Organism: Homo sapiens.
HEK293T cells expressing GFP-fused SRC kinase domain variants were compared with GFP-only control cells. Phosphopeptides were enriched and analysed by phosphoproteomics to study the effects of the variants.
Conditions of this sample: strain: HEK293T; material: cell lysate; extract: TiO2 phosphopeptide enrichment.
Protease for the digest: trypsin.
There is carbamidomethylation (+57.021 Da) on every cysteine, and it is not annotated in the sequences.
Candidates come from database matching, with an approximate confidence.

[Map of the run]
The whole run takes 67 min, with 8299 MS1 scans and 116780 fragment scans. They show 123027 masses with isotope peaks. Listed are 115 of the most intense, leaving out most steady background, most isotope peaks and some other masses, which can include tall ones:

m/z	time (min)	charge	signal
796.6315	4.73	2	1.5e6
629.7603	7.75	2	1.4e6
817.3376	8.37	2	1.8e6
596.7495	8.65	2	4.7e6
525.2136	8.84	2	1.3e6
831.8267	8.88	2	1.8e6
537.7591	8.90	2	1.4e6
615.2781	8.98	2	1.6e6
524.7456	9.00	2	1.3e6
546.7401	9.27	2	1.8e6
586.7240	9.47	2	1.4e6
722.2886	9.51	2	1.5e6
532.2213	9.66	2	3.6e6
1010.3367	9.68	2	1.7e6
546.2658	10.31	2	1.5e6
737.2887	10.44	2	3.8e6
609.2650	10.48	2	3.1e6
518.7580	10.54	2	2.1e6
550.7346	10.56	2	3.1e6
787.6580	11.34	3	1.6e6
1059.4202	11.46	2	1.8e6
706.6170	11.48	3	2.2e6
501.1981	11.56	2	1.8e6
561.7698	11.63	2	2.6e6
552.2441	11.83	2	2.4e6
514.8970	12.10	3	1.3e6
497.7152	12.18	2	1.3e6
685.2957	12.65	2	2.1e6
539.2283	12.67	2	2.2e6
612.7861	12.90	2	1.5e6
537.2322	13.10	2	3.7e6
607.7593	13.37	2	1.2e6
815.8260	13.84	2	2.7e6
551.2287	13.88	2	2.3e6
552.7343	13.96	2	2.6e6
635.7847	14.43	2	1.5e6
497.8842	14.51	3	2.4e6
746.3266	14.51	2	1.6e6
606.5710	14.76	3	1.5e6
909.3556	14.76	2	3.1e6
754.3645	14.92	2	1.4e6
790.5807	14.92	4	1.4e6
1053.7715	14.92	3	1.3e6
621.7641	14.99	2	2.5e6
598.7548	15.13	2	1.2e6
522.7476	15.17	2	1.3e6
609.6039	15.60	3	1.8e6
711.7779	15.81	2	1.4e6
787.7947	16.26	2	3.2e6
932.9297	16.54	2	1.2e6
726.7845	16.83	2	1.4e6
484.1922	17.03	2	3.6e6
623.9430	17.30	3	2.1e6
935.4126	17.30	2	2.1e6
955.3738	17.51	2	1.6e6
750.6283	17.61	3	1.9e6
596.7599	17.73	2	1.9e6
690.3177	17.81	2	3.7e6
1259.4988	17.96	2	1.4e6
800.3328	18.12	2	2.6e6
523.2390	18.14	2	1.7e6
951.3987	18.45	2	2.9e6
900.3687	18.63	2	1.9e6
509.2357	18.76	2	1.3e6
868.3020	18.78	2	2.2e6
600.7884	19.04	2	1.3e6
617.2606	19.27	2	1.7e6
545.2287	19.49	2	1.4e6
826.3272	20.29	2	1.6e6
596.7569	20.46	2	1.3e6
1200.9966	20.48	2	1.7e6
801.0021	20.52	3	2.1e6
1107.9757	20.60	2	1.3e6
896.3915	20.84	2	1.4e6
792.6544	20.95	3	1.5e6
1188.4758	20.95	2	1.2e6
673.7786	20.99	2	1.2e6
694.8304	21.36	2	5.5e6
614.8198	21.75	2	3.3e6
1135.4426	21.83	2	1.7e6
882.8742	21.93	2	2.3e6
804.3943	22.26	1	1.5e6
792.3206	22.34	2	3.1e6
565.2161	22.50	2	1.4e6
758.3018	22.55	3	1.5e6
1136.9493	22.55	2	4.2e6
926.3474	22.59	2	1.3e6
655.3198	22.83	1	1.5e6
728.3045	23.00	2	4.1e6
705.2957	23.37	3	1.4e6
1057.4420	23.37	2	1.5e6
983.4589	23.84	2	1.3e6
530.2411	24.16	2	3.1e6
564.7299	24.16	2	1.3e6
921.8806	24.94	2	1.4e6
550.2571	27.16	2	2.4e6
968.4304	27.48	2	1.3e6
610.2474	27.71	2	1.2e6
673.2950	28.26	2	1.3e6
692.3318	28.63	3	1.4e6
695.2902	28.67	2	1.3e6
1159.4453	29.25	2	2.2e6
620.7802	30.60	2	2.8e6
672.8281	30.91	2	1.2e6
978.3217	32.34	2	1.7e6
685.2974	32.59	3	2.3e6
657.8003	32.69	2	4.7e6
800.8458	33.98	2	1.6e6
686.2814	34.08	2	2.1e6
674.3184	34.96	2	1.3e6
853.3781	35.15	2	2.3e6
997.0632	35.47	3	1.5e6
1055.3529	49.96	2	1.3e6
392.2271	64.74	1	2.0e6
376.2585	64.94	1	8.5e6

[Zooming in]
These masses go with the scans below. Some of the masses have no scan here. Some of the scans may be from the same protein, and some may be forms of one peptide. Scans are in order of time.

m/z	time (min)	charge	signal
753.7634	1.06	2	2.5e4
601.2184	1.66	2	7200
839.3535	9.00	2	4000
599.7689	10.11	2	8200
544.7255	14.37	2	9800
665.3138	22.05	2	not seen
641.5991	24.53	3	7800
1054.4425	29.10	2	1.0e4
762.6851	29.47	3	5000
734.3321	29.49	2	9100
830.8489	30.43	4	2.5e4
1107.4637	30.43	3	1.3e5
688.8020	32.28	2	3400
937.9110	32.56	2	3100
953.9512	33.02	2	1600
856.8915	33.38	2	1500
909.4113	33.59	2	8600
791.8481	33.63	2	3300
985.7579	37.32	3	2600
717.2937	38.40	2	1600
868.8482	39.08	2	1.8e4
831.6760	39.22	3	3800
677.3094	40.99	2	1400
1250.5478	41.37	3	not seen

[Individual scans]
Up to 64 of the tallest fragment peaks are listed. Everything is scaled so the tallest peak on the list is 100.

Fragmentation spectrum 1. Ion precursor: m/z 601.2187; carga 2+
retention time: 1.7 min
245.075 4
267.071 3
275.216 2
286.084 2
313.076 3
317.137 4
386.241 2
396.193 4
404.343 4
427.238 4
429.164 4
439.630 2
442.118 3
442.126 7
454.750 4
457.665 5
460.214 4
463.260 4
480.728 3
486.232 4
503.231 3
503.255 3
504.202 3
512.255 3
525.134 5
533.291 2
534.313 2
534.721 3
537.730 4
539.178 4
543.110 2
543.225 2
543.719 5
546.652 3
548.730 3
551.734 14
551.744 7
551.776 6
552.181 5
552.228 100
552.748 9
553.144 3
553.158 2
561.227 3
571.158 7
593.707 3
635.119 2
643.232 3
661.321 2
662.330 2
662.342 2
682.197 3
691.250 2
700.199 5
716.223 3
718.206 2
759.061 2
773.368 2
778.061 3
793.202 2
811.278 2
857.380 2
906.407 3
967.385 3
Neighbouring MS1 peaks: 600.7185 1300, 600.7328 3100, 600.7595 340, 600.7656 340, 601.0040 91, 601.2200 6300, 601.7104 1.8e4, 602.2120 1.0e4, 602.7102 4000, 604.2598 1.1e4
Assigned peaks: no assignments
Interpretation: none found

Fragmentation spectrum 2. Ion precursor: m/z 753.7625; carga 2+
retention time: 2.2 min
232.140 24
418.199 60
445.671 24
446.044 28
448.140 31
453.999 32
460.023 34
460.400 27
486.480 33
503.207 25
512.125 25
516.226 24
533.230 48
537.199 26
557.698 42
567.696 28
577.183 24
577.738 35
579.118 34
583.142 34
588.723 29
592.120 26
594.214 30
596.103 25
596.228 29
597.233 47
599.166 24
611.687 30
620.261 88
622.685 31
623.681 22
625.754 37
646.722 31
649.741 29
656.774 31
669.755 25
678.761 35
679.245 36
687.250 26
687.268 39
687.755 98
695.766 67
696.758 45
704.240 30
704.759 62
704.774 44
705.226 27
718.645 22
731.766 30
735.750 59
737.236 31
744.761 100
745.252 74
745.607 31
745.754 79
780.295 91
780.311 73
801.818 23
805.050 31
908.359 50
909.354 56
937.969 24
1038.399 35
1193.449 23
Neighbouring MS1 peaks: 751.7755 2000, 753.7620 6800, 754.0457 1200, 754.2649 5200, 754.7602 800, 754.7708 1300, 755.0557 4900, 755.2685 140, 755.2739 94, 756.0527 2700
Assigned peaks: 232.140: y2; 418.199: y4; 533.230: y5; 620.261: y6; 780.295: y7; 908.359: y8; 599.166: b5; 445.671: y8-H2O^2; 1193.449: y11-H3PO4; 597.233: y11-H3PO4^2; 704.774: precursor-H3PO4^2; 744.761: precursor-H2O^2; 745.252: precursor-NH3^2; 745.754: precursor-NH3^2 isotope
Interpretation: QSSS[Phospho]EQCSDGEGR (65%); else QSS[Phospho]SEQCSDGEGR (25%); else QS[Phospho]SSEQCSDGEGR (5%)
Positional isomers that this scan does not fully resolve.
Protein: a variant or close relative of TBC1 domain family member 4 (TBC1D4, O60343)

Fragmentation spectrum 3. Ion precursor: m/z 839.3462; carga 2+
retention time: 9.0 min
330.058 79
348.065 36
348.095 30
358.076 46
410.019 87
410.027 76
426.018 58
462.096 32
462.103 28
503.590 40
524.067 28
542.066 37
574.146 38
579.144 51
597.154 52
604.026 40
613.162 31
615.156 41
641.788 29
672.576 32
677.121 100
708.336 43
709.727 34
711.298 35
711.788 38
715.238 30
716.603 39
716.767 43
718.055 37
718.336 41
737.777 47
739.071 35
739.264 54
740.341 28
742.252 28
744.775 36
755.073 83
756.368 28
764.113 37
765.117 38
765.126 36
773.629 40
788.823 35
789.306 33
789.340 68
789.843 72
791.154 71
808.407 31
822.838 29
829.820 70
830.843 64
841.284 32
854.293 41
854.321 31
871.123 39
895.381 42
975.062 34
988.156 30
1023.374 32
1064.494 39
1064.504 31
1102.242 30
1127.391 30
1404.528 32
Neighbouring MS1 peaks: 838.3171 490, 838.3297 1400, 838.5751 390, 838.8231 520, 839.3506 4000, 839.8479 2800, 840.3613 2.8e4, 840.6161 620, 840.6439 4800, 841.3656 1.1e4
Assigned peaks: 1064.494: y9; 711.298: y11^2; 742.252: b5; 1404.528: y11-NH3; 830.843: precursor-NH3^2
Interpretation: QQNY[Phospho]QQTSQETSR (90%)
Protein: Retinoic acid-induced protein 1 (RAI1, Q7Z5J4)

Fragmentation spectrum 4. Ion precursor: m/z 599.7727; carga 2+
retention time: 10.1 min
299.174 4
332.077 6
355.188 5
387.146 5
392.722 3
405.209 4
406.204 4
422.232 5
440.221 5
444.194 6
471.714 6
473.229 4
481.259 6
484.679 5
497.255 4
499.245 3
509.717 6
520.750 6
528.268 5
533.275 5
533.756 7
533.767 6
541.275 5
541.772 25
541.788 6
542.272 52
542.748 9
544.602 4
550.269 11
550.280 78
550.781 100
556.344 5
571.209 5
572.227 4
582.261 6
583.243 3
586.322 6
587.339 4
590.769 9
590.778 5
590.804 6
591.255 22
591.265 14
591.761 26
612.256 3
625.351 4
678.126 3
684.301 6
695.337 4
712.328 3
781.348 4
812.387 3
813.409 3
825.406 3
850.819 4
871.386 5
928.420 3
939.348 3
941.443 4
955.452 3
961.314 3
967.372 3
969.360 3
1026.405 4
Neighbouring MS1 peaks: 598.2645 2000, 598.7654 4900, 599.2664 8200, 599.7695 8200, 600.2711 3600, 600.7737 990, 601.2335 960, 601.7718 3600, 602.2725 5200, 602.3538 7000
Assigned peaks: 571.209: y4; 684.301: y5; 812.387: y6; 941.443: y7; 387.146: b3; 473.229: y4-H3PO4; 586.322: y5-H3PO4; 422.232: y7-H3PO4^2; 825.406: b7-H3PO4; 550.781: precursor-H3PO4^2; 590.769: precursor-H2O^2; 591.255: precursor-NH3^2; 591.761: precursor-NH3^2 isotope
Interpretation: QEEKLS[Phospho]QEK (99%)
Protein: AP-4 complex subunit epsilon-1 (AP4E1, Q9UPM8)

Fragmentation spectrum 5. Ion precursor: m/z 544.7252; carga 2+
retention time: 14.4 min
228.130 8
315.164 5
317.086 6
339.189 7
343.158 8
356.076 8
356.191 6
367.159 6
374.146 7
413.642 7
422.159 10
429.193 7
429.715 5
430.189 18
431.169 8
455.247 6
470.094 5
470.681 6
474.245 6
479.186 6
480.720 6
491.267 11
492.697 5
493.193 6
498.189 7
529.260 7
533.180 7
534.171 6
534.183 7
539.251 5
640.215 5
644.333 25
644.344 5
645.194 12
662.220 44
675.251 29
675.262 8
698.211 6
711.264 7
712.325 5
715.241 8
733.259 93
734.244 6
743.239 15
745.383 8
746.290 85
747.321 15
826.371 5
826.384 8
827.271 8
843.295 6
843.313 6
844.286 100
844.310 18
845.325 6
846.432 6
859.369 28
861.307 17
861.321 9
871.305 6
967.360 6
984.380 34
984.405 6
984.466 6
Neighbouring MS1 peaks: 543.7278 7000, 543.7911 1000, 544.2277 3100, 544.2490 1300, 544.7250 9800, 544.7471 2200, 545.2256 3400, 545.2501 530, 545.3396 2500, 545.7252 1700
Assigned peaks: 533.180: y3; 662.220: y4; 733.259: y5; 861.321: y6; 228.130: b2; 356.191: b3; 645.194: y4-NH3; 715.241: y5-H2O; 843.295: y6-H2O; 844.286: y6-NH3; 422.159: y6-H2O^2; 479.186: y7-NH3^2; 539.251: b5-NH3
Interpretation: NLQAEY[Phospho]DR (99%)
Protein: Dystrophin (DMD, P11532)

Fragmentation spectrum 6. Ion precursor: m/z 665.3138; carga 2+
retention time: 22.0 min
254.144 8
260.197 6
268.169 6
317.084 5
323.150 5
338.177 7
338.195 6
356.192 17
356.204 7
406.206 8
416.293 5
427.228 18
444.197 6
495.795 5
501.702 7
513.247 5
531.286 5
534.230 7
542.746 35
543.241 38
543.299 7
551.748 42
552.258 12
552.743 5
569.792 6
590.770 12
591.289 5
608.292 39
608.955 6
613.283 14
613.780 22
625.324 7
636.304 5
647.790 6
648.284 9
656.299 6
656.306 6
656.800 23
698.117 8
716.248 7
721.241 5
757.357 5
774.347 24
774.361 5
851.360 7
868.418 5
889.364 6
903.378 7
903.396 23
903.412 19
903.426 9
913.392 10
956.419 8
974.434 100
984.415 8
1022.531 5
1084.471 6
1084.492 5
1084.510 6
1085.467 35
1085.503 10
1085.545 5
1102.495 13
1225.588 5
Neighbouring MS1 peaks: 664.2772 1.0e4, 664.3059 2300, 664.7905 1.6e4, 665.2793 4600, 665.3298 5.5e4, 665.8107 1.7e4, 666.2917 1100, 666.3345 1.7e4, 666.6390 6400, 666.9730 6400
Compared with scan 5, the neutral mass is about 241.18 Da heavier. Shared peaks include scan 5's b3. Moved by the same mass: that scan's y3 to 774.361 (y5 here), y4 to 903.396 (y6 here), y5 to 974.434 (y7 here), y6 to 1102.495 (y8 here).
Assigned peaks: 260.197: y2; 416.293: y3; 774.361: y5; 903.396: y6; 974.434: y7; 1102.495: y8; 551.748: y8^2; 608.292: y9^2; 356.192: b3; 427.228: b4; 956.419: y7-H2O; 1084.492: y8-H2O; 1085.467: y8-NH3; 542.746: y8-H2O^2; 543.241: y8-NH3^2; 656.306: precursor-H2O^2; 656.800: precursor-NH3^2
Interpretation: NLQAEY[Phospho]DRLK (99%)
Protein: Dystrophin (DMD, P11532)

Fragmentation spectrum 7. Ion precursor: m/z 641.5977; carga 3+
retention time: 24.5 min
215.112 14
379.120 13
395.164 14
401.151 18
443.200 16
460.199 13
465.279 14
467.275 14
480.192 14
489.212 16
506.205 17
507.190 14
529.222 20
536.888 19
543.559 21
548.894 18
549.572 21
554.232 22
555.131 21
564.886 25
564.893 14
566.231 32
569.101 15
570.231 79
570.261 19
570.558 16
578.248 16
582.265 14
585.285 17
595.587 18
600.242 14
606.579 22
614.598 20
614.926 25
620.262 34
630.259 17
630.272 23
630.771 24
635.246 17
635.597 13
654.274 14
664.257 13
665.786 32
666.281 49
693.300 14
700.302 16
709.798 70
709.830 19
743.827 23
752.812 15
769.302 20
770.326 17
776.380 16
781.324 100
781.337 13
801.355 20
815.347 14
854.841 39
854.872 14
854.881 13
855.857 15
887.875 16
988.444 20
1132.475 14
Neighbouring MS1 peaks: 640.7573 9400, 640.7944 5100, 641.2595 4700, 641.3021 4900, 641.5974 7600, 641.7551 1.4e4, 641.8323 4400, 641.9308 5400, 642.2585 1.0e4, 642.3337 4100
Assigned peaks: 654.274: y4; 801.355: y5; 566.231: y9^2; 630.259: y11^2; 665.786: y12^2; 752.812: y14^2; 781.324: y15^2; 854.841: y16^2; 570.231: y16^3; 664.257: b7; 700.302: y13-H2O^2; 401.151: b4-H2O; 529.222: b6-CH4SO; 620.262: precursor-CH4SO^3; 635.597: precursor-H2O^3
Interpretation: DVM[Oxidation]GSSAGAGSGEFHVY[Phospho]R (90%)
Protein: PRKR-interacting protein 1 (PRKRIP1, Q9H875)

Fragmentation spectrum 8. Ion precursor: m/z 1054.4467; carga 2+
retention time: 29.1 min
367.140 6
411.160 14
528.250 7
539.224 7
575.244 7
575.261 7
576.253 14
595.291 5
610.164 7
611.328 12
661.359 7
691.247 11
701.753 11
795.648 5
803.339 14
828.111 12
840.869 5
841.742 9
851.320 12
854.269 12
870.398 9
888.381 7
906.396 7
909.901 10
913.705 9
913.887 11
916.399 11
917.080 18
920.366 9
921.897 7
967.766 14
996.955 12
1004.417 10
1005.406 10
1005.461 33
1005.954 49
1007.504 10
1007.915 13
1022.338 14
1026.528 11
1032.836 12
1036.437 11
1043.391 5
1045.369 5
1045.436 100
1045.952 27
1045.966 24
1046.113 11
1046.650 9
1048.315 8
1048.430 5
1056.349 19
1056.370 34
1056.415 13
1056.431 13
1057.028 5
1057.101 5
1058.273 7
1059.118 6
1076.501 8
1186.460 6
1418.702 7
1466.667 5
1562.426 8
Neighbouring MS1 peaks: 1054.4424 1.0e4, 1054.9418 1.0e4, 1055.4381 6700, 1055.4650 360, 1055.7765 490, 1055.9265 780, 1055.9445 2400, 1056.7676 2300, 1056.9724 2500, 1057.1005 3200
Assigned peaks: no assignments
Interpretation: unassigned

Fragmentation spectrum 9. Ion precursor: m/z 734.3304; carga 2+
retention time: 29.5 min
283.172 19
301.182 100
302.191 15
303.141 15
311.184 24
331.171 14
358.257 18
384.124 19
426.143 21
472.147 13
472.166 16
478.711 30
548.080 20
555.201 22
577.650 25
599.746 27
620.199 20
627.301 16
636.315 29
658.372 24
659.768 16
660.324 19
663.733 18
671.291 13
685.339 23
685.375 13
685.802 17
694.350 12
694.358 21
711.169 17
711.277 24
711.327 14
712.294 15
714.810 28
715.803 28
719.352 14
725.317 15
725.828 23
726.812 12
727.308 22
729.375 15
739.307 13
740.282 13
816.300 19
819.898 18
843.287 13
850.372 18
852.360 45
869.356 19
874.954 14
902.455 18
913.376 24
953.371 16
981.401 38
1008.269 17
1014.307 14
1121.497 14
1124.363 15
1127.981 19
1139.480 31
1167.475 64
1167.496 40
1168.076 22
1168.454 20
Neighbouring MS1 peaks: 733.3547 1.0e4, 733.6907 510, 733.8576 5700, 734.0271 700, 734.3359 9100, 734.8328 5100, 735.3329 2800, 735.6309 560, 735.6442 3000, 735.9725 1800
Assigned peaks: 301.182: y3; 729.375: y7; 852.360: b6; 981.401: b7; 1167.475: b9; 283.172: y3-H2O; 685.339: precursor-H3PO4^2; 725.317: precursor-H2O^2; 472.147: int(DY[Phospho]I)
Interpretation: [Gln->pyro-Glu]-QRDY[Phospho]ILEGEPGK (90%)
Protein: Signal recognition particle subunit SRP68 (SRP68, Q9UHB9)

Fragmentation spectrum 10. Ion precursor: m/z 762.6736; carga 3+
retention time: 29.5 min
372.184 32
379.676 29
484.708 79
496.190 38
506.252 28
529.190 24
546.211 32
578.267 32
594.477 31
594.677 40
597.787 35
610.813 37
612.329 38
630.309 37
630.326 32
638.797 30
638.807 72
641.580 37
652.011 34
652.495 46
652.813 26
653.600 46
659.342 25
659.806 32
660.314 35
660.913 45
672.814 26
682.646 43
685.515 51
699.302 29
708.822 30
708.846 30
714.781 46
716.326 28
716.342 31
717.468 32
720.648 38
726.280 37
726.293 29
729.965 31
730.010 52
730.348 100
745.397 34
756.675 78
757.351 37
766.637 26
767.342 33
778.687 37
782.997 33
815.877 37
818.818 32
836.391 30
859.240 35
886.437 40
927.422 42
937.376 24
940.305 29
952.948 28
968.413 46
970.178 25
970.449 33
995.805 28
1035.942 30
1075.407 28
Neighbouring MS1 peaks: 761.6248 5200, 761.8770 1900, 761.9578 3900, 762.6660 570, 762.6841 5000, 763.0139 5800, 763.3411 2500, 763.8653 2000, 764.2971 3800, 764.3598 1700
Assigned peaks: 726.280: y6; 968.413: y8; 484.708: y8^2; 546.211: b5; 716.326: b7; 659.806: b12^2; 716.342: b13^2; 757.351: y7-H3PO4; 672.814: y12-H3PO4^2; 529.190: b5-NH3; 699.302: b7-NH3; 610.813: b12-H3PO4^2; 730.010: precursor-H3PO4^3; 756.675: precursor-H2O^3; 660.314: b12^2 isotope; 730.348: precursor-H3PO4^3 isotope
Interpretation: SDSQQAVKS[Phospho]PPLLES[Phospho]PDATR (85%); else other (15%)
Protein: Sorting nexin-17 (SNX17, Q15036)

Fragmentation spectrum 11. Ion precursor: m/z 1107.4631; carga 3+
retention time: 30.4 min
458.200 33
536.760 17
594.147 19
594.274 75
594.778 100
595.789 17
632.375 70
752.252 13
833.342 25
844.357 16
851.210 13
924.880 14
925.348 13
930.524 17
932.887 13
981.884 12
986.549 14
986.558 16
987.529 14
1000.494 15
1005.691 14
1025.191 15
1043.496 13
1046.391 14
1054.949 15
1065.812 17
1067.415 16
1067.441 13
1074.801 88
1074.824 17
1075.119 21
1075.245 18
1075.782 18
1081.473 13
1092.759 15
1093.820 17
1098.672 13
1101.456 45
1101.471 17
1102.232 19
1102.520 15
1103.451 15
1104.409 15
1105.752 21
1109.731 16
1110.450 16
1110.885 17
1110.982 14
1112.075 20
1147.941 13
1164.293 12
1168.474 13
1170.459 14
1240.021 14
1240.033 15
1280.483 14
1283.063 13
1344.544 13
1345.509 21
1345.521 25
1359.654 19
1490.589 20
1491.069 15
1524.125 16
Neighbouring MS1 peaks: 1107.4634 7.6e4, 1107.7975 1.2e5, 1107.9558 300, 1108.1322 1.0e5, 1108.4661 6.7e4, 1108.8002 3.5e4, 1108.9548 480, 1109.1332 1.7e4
Assigned peaks: 632.375: y6; 986.549: y10; 1359.654: y13; 1067.415: y19^2; 458.200: b4; 536.760: b9^2; 594.274: b10^2; 833.342: b14^2; 1280.483: b22^2; 1490.589: b26^2; 1344.544: b24-H3PO4^2; 1074.801: precursor-H3PO4^3; 1101.456: precursor-H2O^3; 594.778: b10^2 isotope
Interpretation: RADDFPVRDDPS[Phospho]DVT[Phospho]DEDEGPAEPPPPPK (90%)
Protein: Rab-like protein 6 (RABL6, Q3YEC7)

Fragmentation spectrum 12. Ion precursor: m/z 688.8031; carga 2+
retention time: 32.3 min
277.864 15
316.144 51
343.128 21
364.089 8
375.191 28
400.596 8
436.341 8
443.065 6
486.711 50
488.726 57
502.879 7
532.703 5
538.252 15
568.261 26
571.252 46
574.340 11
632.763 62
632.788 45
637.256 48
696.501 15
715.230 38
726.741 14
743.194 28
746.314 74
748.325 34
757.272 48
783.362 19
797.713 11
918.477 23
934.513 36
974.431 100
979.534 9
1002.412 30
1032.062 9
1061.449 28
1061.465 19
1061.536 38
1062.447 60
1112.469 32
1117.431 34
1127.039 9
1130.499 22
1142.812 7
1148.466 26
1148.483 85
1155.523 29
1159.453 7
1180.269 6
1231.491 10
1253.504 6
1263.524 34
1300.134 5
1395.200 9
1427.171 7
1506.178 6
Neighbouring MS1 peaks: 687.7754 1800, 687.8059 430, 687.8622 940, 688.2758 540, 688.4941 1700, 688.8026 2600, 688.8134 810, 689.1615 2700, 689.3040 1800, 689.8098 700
Assigned peaks: 746.314: y5; 974.431: y7; 1061.449: y8; 1148.483: y9; 1263.524: y10; 316.144: b3; 1130.499: y9-H2O
Interpretation: LDSSDIY[Phospho]NELK (99%)
Protein: Tripeptidyl-peptidase 2 (TPP2, P29144)

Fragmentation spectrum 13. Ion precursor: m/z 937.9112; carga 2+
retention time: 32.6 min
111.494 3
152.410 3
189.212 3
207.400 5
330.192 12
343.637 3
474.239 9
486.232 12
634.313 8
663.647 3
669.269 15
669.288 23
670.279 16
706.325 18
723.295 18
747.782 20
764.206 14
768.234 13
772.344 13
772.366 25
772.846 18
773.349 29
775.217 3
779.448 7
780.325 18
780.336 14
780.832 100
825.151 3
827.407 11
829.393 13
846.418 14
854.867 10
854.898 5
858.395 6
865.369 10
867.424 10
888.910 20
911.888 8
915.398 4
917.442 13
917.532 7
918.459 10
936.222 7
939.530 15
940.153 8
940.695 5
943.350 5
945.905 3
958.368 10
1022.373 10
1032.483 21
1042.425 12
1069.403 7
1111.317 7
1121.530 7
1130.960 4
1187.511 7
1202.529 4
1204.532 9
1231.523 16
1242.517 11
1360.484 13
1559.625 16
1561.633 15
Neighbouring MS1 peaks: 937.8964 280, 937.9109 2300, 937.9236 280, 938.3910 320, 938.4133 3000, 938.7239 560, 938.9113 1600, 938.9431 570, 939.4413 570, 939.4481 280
Assigned peaks: 669.269: y5; 958.368: y8; 1242.517: y11; 1559.625: y14; 780.325: y14^2; 917.442: b9; 1032.483: b10; 1069.403: y9-NH3; 723.295: y13-NH3^2; 888.910: precursor-H3PO4^2
Interpretation: PAFPGYGVQDSSPY[Phospho]PGR (40%); else other (60%)
Protein: Retinoic acid-induced protein 1 (RAI1, Q7Z5J4), if the peptide is right

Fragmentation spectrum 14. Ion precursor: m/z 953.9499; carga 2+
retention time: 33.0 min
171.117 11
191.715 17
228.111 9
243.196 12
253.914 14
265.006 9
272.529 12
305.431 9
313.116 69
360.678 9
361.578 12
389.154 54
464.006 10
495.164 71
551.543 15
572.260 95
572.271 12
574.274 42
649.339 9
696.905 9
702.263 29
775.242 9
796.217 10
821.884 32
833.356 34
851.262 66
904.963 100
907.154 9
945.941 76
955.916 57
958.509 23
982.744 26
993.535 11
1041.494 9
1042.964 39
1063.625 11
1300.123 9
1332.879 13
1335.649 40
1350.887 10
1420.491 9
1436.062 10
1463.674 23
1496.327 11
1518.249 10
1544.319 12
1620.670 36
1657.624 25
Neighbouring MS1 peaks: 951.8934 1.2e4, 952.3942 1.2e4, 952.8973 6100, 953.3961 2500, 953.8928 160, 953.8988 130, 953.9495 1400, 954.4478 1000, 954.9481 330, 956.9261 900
Assigned peaks: 1335.649: y11; 1463.674: y12; 572.271: b5; 313.116: b3-H2O; 904.963: precursor-H3PO4^2
Interpretation: NESLQPSLQS[Phospho]PQTELR (45%); else NESLQPS[Phospho]LQSPQTELR (10%); else other (45%)
Positional isomers that this scan does not fully resolve.
Protein: Kelch-like protein 22 (KLHL22, Q53GT1), if the peptide is right

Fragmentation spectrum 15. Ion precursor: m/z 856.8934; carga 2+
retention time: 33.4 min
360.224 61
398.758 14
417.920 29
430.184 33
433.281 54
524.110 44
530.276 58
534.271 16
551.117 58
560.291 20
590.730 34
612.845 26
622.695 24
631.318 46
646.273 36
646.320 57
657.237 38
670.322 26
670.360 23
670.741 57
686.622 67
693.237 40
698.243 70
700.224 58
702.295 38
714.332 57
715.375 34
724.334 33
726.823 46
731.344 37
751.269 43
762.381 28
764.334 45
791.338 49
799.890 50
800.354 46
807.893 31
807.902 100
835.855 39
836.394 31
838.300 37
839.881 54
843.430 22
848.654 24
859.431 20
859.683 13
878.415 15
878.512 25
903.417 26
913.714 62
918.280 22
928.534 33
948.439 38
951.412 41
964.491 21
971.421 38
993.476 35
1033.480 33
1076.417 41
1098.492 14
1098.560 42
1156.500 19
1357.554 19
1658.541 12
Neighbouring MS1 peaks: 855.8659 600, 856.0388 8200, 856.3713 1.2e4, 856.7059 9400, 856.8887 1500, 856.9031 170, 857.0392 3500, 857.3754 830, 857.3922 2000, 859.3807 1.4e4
Assigned peaks: 836.394: y6; 951.412: y7; 1098.492: y8; 1357.554: y11; 800.354: y13^2; 762.381: b7; 791.338: y13-H2O^2
Interpretation: ILEDSGFDEQQEFR (85%); else other (15%)
Protein: TBC1 domain family member 4 (TBC1D4, O60343)

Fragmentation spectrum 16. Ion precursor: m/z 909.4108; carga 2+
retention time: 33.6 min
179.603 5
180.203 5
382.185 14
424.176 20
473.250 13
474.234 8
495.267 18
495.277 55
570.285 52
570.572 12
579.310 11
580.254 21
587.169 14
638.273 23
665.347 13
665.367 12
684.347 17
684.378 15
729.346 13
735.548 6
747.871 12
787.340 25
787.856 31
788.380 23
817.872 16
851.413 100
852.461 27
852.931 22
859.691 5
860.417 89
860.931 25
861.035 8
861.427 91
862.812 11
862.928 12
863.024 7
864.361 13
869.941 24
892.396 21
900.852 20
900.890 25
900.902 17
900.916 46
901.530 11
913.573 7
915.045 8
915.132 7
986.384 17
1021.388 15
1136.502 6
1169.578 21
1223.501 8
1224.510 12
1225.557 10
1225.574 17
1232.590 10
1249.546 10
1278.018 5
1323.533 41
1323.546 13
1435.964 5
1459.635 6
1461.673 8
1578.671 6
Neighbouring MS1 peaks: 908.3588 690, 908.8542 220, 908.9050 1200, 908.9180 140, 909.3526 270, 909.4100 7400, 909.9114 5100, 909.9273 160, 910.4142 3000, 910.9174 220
Assigned peaks: 570.285: y5; 1323.546: y11; 787.340: y13^2; 382.185: b3; 495.277: b4; 1021.388: b8; 1459.635: b12; 1225.574: y11-H3PO4; 665.347: b6-H3PO4; 860.417: precursor-H3PO4^2; 900.902: precursor-NH3^2
Interpretation: LMHLTS[Phospho]EELNPNPDK (60%); else LMHLT[Phospho]SEELNPNPDK (40%)
Positional isomers that this scan does not fully resolve.
Protein: NudC domain-containing protein 1 (NUDCD1, Q96RS6)

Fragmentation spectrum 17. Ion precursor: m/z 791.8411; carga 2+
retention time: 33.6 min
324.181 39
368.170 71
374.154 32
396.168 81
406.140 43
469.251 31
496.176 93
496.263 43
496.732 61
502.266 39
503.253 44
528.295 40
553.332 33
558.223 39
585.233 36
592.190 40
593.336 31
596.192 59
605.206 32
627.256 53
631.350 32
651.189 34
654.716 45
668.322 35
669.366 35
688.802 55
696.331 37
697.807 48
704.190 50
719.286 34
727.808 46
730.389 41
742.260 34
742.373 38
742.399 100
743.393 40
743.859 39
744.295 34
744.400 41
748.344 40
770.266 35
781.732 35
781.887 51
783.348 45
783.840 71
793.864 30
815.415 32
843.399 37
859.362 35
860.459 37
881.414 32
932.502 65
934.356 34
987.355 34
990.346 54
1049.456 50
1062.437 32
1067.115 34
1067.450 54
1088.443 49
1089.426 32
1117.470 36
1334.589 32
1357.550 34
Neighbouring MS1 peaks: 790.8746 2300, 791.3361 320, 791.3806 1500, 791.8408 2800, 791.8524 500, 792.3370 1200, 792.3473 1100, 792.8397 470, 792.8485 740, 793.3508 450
Assigned peaks: 593.336: y5; 730.389: y6; 1088.443: y8; 1334.589: y10; 396.168: b3; 990.346: b7; 1089.426: b8; 727.808: y11-NH3^2; 368.170: a3
Interpretation: [Gln->pyro-Glu]-QHFVY[Phospho]DHVFAEK (99%)
Protein: Cerebellar degeneration-related protein 2 (CDR2, Q01850)

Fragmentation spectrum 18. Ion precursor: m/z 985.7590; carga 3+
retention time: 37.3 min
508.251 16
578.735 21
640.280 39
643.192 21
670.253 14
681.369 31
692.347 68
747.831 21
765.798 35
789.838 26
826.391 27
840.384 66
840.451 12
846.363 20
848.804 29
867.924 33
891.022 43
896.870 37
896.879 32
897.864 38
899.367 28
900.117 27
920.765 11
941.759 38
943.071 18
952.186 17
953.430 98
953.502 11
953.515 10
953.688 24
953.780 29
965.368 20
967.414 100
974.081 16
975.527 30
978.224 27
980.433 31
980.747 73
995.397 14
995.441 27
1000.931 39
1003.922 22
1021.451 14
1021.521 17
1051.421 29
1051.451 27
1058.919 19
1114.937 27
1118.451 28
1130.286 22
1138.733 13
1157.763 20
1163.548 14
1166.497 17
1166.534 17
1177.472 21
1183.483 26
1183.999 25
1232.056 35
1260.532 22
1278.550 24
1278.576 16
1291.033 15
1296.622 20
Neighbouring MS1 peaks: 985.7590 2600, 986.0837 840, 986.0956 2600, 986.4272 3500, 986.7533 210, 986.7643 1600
Assigned peaks: 692.347: y6; 896.870: y15^2; 508.251: b4; 967.414: b8; 1163.548: b10; 1278.550: b11; 1058.919: b18^2; 1291.033: b22^2; 1278.576: y11-NH3; 1232.056: y22-H3PO4^2; 1260.532: b11-H2O
Interpretation: EQHLSENEPVDTNS[Phospho]DNNLFTDTDLK (75%); else EQHLSENEPVDT[Phospho]NSDNNLFTDTDLK (10%)
Positional isomers that this scan does not fully resolve.
Protein: Nibrin (NBN, O60934)

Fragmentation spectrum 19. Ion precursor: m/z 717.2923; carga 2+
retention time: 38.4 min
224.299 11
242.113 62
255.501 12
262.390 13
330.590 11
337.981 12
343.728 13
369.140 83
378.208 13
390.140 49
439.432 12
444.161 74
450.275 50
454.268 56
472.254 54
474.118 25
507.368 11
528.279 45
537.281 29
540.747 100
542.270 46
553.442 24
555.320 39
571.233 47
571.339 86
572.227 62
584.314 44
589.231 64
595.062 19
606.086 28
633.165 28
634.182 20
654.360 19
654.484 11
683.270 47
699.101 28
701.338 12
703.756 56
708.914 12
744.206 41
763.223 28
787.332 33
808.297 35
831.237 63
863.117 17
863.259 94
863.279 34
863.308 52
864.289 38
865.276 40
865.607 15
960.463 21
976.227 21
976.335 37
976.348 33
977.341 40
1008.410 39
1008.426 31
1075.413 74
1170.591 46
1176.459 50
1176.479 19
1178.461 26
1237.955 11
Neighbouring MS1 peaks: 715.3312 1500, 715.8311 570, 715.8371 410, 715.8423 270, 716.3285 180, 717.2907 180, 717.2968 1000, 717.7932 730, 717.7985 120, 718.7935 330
Assigned peaks: 390.140: y2; 633.165: y3; 863.259: y5; 976.348: y6; 1075.413: y7; 1176.459: y8; 744.206: y4-H2O; 654.360: b6-H2O
Interpretation: AWTVLTEY[Phospho]Y[Phospho]K (99%)
Protein: Bifunctional 3'-phosphoadenosine 5'-phosphosulfate synthase 1 (PAPSS1, O43252)

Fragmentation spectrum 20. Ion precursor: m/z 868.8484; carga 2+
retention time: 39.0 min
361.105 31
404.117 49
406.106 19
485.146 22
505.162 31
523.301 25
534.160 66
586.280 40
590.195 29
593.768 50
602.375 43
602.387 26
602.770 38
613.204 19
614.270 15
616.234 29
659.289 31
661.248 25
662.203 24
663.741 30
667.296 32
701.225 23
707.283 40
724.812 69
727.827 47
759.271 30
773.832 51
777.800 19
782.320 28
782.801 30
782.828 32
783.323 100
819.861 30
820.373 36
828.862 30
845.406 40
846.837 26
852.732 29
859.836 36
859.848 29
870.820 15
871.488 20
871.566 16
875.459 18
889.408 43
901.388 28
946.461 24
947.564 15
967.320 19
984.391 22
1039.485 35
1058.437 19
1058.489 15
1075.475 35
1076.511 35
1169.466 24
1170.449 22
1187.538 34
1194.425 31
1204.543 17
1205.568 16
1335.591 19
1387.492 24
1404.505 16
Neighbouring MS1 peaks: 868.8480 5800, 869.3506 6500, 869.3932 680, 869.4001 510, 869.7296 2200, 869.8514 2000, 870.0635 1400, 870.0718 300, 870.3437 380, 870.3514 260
Assigned peaks: 602.375: y4; 845.406: y5; 946.461: y6; 1204.543: y8; 602.770: y8^2; 667.296: y9^2; 724.812: y10^2; 782.320: y11^2; 404.117: b3; 662.203: b5; 1404.505: b10; 1058.489: y7-NH3; 593.768: y8-H2O^2; 1387.492: b10-NH3; 819.861: precursor-H3PO4^2; 859.848: precursor-H2O^2; 614.270: int(TY[Phospho]RL); 782.828: y11^2 isotope
Interpretation: [Acetyl]-MDDEEETY[Phospho]RLWK (98%)
Protein: DNA-directed RNA polymerases I, II, and III subunit RPABC1 (POLR2E, P19388)

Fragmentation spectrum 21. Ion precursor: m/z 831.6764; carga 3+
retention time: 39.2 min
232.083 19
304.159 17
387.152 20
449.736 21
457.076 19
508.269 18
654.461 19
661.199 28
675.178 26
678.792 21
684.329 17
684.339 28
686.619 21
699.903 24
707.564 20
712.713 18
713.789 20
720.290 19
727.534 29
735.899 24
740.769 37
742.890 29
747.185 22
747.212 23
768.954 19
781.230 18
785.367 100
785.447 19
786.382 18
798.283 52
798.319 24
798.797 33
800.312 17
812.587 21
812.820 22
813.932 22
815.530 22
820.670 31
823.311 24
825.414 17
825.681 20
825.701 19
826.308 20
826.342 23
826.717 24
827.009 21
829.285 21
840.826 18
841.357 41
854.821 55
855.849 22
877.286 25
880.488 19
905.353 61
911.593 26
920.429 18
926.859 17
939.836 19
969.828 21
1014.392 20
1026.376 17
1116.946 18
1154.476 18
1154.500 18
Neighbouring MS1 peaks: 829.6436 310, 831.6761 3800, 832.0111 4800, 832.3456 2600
Assigned peaks: 684.329: y6; 785.367: y7; 449.736: y8^2; 387.152: b4; 920.429: b8; 740.769: b12^2; 798.283: b13^2; 854.821: b14^2; 905.353: b15^2; 825.681: precursor-H2O^3
Interpretation: DAEAHPWLSDY[Phospho]DDLTSATYDK (85%); else other (15%)
Protein: Peroxisomal targeting signal 1 receptor (PEX5, P50542)

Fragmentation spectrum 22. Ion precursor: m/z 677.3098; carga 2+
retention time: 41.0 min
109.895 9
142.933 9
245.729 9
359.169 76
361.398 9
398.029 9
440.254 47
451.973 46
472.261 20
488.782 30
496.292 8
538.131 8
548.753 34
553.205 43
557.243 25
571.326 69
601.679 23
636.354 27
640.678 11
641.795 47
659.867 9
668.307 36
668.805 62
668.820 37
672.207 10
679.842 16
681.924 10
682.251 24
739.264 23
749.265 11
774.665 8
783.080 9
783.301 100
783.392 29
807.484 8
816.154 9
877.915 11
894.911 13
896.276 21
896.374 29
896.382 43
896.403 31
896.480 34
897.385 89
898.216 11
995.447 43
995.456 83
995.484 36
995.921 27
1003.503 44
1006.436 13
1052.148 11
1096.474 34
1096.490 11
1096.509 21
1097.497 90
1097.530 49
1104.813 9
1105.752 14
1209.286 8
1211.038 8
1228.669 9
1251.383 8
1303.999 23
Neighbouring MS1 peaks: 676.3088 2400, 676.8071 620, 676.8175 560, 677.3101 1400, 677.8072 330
Compared with scan 19, the neutral mass is about 79.96 Da lighter. Shifted by that mass: that scan's y3 to 553.205, y5 to 783.301, y6 to 896.382, y7 to 995.447, y8 to 1096.490.
Assigned peaks: 553.205: y3; 682.251: y4; 783.301: y5; 896.382: y6; 995.447: y7; 1096.490: y8; 548.753: y8^2; 641.795: y9^2; 359.169: b3; 571.326: b5; 783.392: b7-H2O; 668.307: precursor-H2O^2; 668.805: precursor-NH3^2
Interpretation: AWTVLTEYY[Phospho]K (75%); else AWTVLTEY[Phospho]YK (25%)
Positional isomers that this scan does not fully resolve.
Protein: Bifunctional 3'-phosphoadenosine 5'-phosphosulfate synthase 1 (PAPSS1, O43252)

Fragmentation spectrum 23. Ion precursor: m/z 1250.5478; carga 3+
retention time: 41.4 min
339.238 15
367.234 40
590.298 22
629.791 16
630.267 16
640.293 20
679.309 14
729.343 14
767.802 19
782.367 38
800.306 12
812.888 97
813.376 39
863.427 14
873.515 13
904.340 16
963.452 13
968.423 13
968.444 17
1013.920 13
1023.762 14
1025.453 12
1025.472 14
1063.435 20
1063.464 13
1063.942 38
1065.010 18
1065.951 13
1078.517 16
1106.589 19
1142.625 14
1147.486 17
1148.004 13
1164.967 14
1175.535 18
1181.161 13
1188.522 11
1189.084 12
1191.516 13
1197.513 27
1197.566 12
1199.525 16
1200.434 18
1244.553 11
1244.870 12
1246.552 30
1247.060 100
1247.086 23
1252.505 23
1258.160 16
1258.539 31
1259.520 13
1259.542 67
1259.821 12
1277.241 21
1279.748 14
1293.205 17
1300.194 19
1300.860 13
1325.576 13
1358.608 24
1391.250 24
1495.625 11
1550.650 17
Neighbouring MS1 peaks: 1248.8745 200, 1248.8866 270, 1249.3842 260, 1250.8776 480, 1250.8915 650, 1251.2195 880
Assigned peaks: 1258.539: y10; 679.309: y11^2; 812.888: y14^2; 963.452: y17^2; 782.367: b7; 968.423: b9; 1025.453: b10; 1191.516: y21-NH3^2; 1244.553: precursor-H2O^3; 1244.870: precursor-NH3^3
Interpretation: QEQAPVEDAGPTGANEDDSDVPAVVPLSEY[Phospho]DAVER (55%); else QEQAPVEDAGPTGANEDDSDVPAVVPLS[Phospho]EYDAVER (5%); else other (40%)
Positional isomers that this scan does not fully resolve.
Protein: A-kinase anchor protein 12 (AKAP12, Q02952), if the peptide is right

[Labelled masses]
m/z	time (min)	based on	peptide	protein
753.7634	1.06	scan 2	QSSS[Phospho]EQCSDGEGR (site uncertain)	a variant or close relative of TBC1D4
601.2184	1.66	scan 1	unknown	-
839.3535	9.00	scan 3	QQNY[Phospho]QQTSQETSR	RAI1
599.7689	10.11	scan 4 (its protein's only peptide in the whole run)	QEEKLS[Phospho]QEK	AP4E1 (rests on one peptide)
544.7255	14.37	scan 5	NLQAEY[Phospho]DR	DMD
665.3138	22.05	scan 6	NLQAEY[Phospho]DRLK	DMD
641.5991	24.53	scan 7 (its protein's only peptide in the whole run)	DVM[Oxidation]GSSAGAGSGEFHVY[Phospho]R	PRKRIP1 (rests on one peptide)
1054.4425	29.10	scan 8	unknown	-
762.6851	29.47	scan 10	SDSQQAVKS[Phospho]PPLLES[Phospho]PDATR	SNX17
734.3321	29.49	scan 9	[Gln->pyro-Glu]-QRDY[Phospho]ILEGEPGK	SRP68
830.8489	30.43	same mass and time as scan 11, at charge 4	RADDFPVRDDPS[Phospho]DVT[Phospho]DEDEGPAEPPPPPK	RABL6
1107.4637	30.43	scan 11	RADDFPVRDDPS[Phospho]DVT[Phospho]DEDEGPAEPPPPPK	RABL6
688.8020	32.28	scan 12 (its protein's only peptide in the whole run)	LDSSDIY[Phospho]NELK	TPP2 (rests on one peptide)
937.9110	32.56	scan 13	PAFPGYGVQDSSPY[Phospho]PGR (only a guess)	RAI1, if the peptide is right
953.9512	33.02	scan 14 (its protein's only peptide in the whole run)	NESLQPSLQS[Phospho]PQTELR (only a guess)	KLHL22, if the peptide is right (rests on one peptide)
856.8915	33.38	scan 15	ILEDSGFDEQQEFR	TBC1D4
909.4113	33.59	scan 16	LMHLTS[Phospho]EELNPNPDK (site uncertain)	NUDCD1
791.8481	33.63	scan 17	[Gln->pyro-Glu]-QHFVY[Phospho]DHVFAEK	CDR2
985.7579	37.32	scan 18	EQHLSENEPVDTNS[Phospho]DNNLFTDTDLK (site uncertain)	NBN
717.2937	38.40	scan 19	AWTVLTEY[Phospho]Y[Phospho]K	PAPSS1
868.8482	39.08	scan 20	[Acetyl]-MDDEEETY[Phospho]RLWK	POLR2E
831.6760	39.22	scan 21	DAEAHPWLSDY[Phospho]DDLTSATYDK	PEX5
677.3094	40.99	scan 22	AWTVLTEYY[Phospho]K (site uncertain)	PAPSS1
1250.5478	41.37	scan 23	QEQAPVEDAGPTGANEDDSDVPAVVPLSEY[Phospho]DAVER (uncertain)	AKAP12, if the peptide is right

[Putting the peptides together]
- Scans 2 and 15: 2 peptides of TBC1 domain family member 4 (TBC1D4, O60343) or of its close relatives.
- Scans 5 and 6: 2 peptides of Dystrophin (DMD, P11532). These scans cover residues 3519-3528 of its 3685 residues.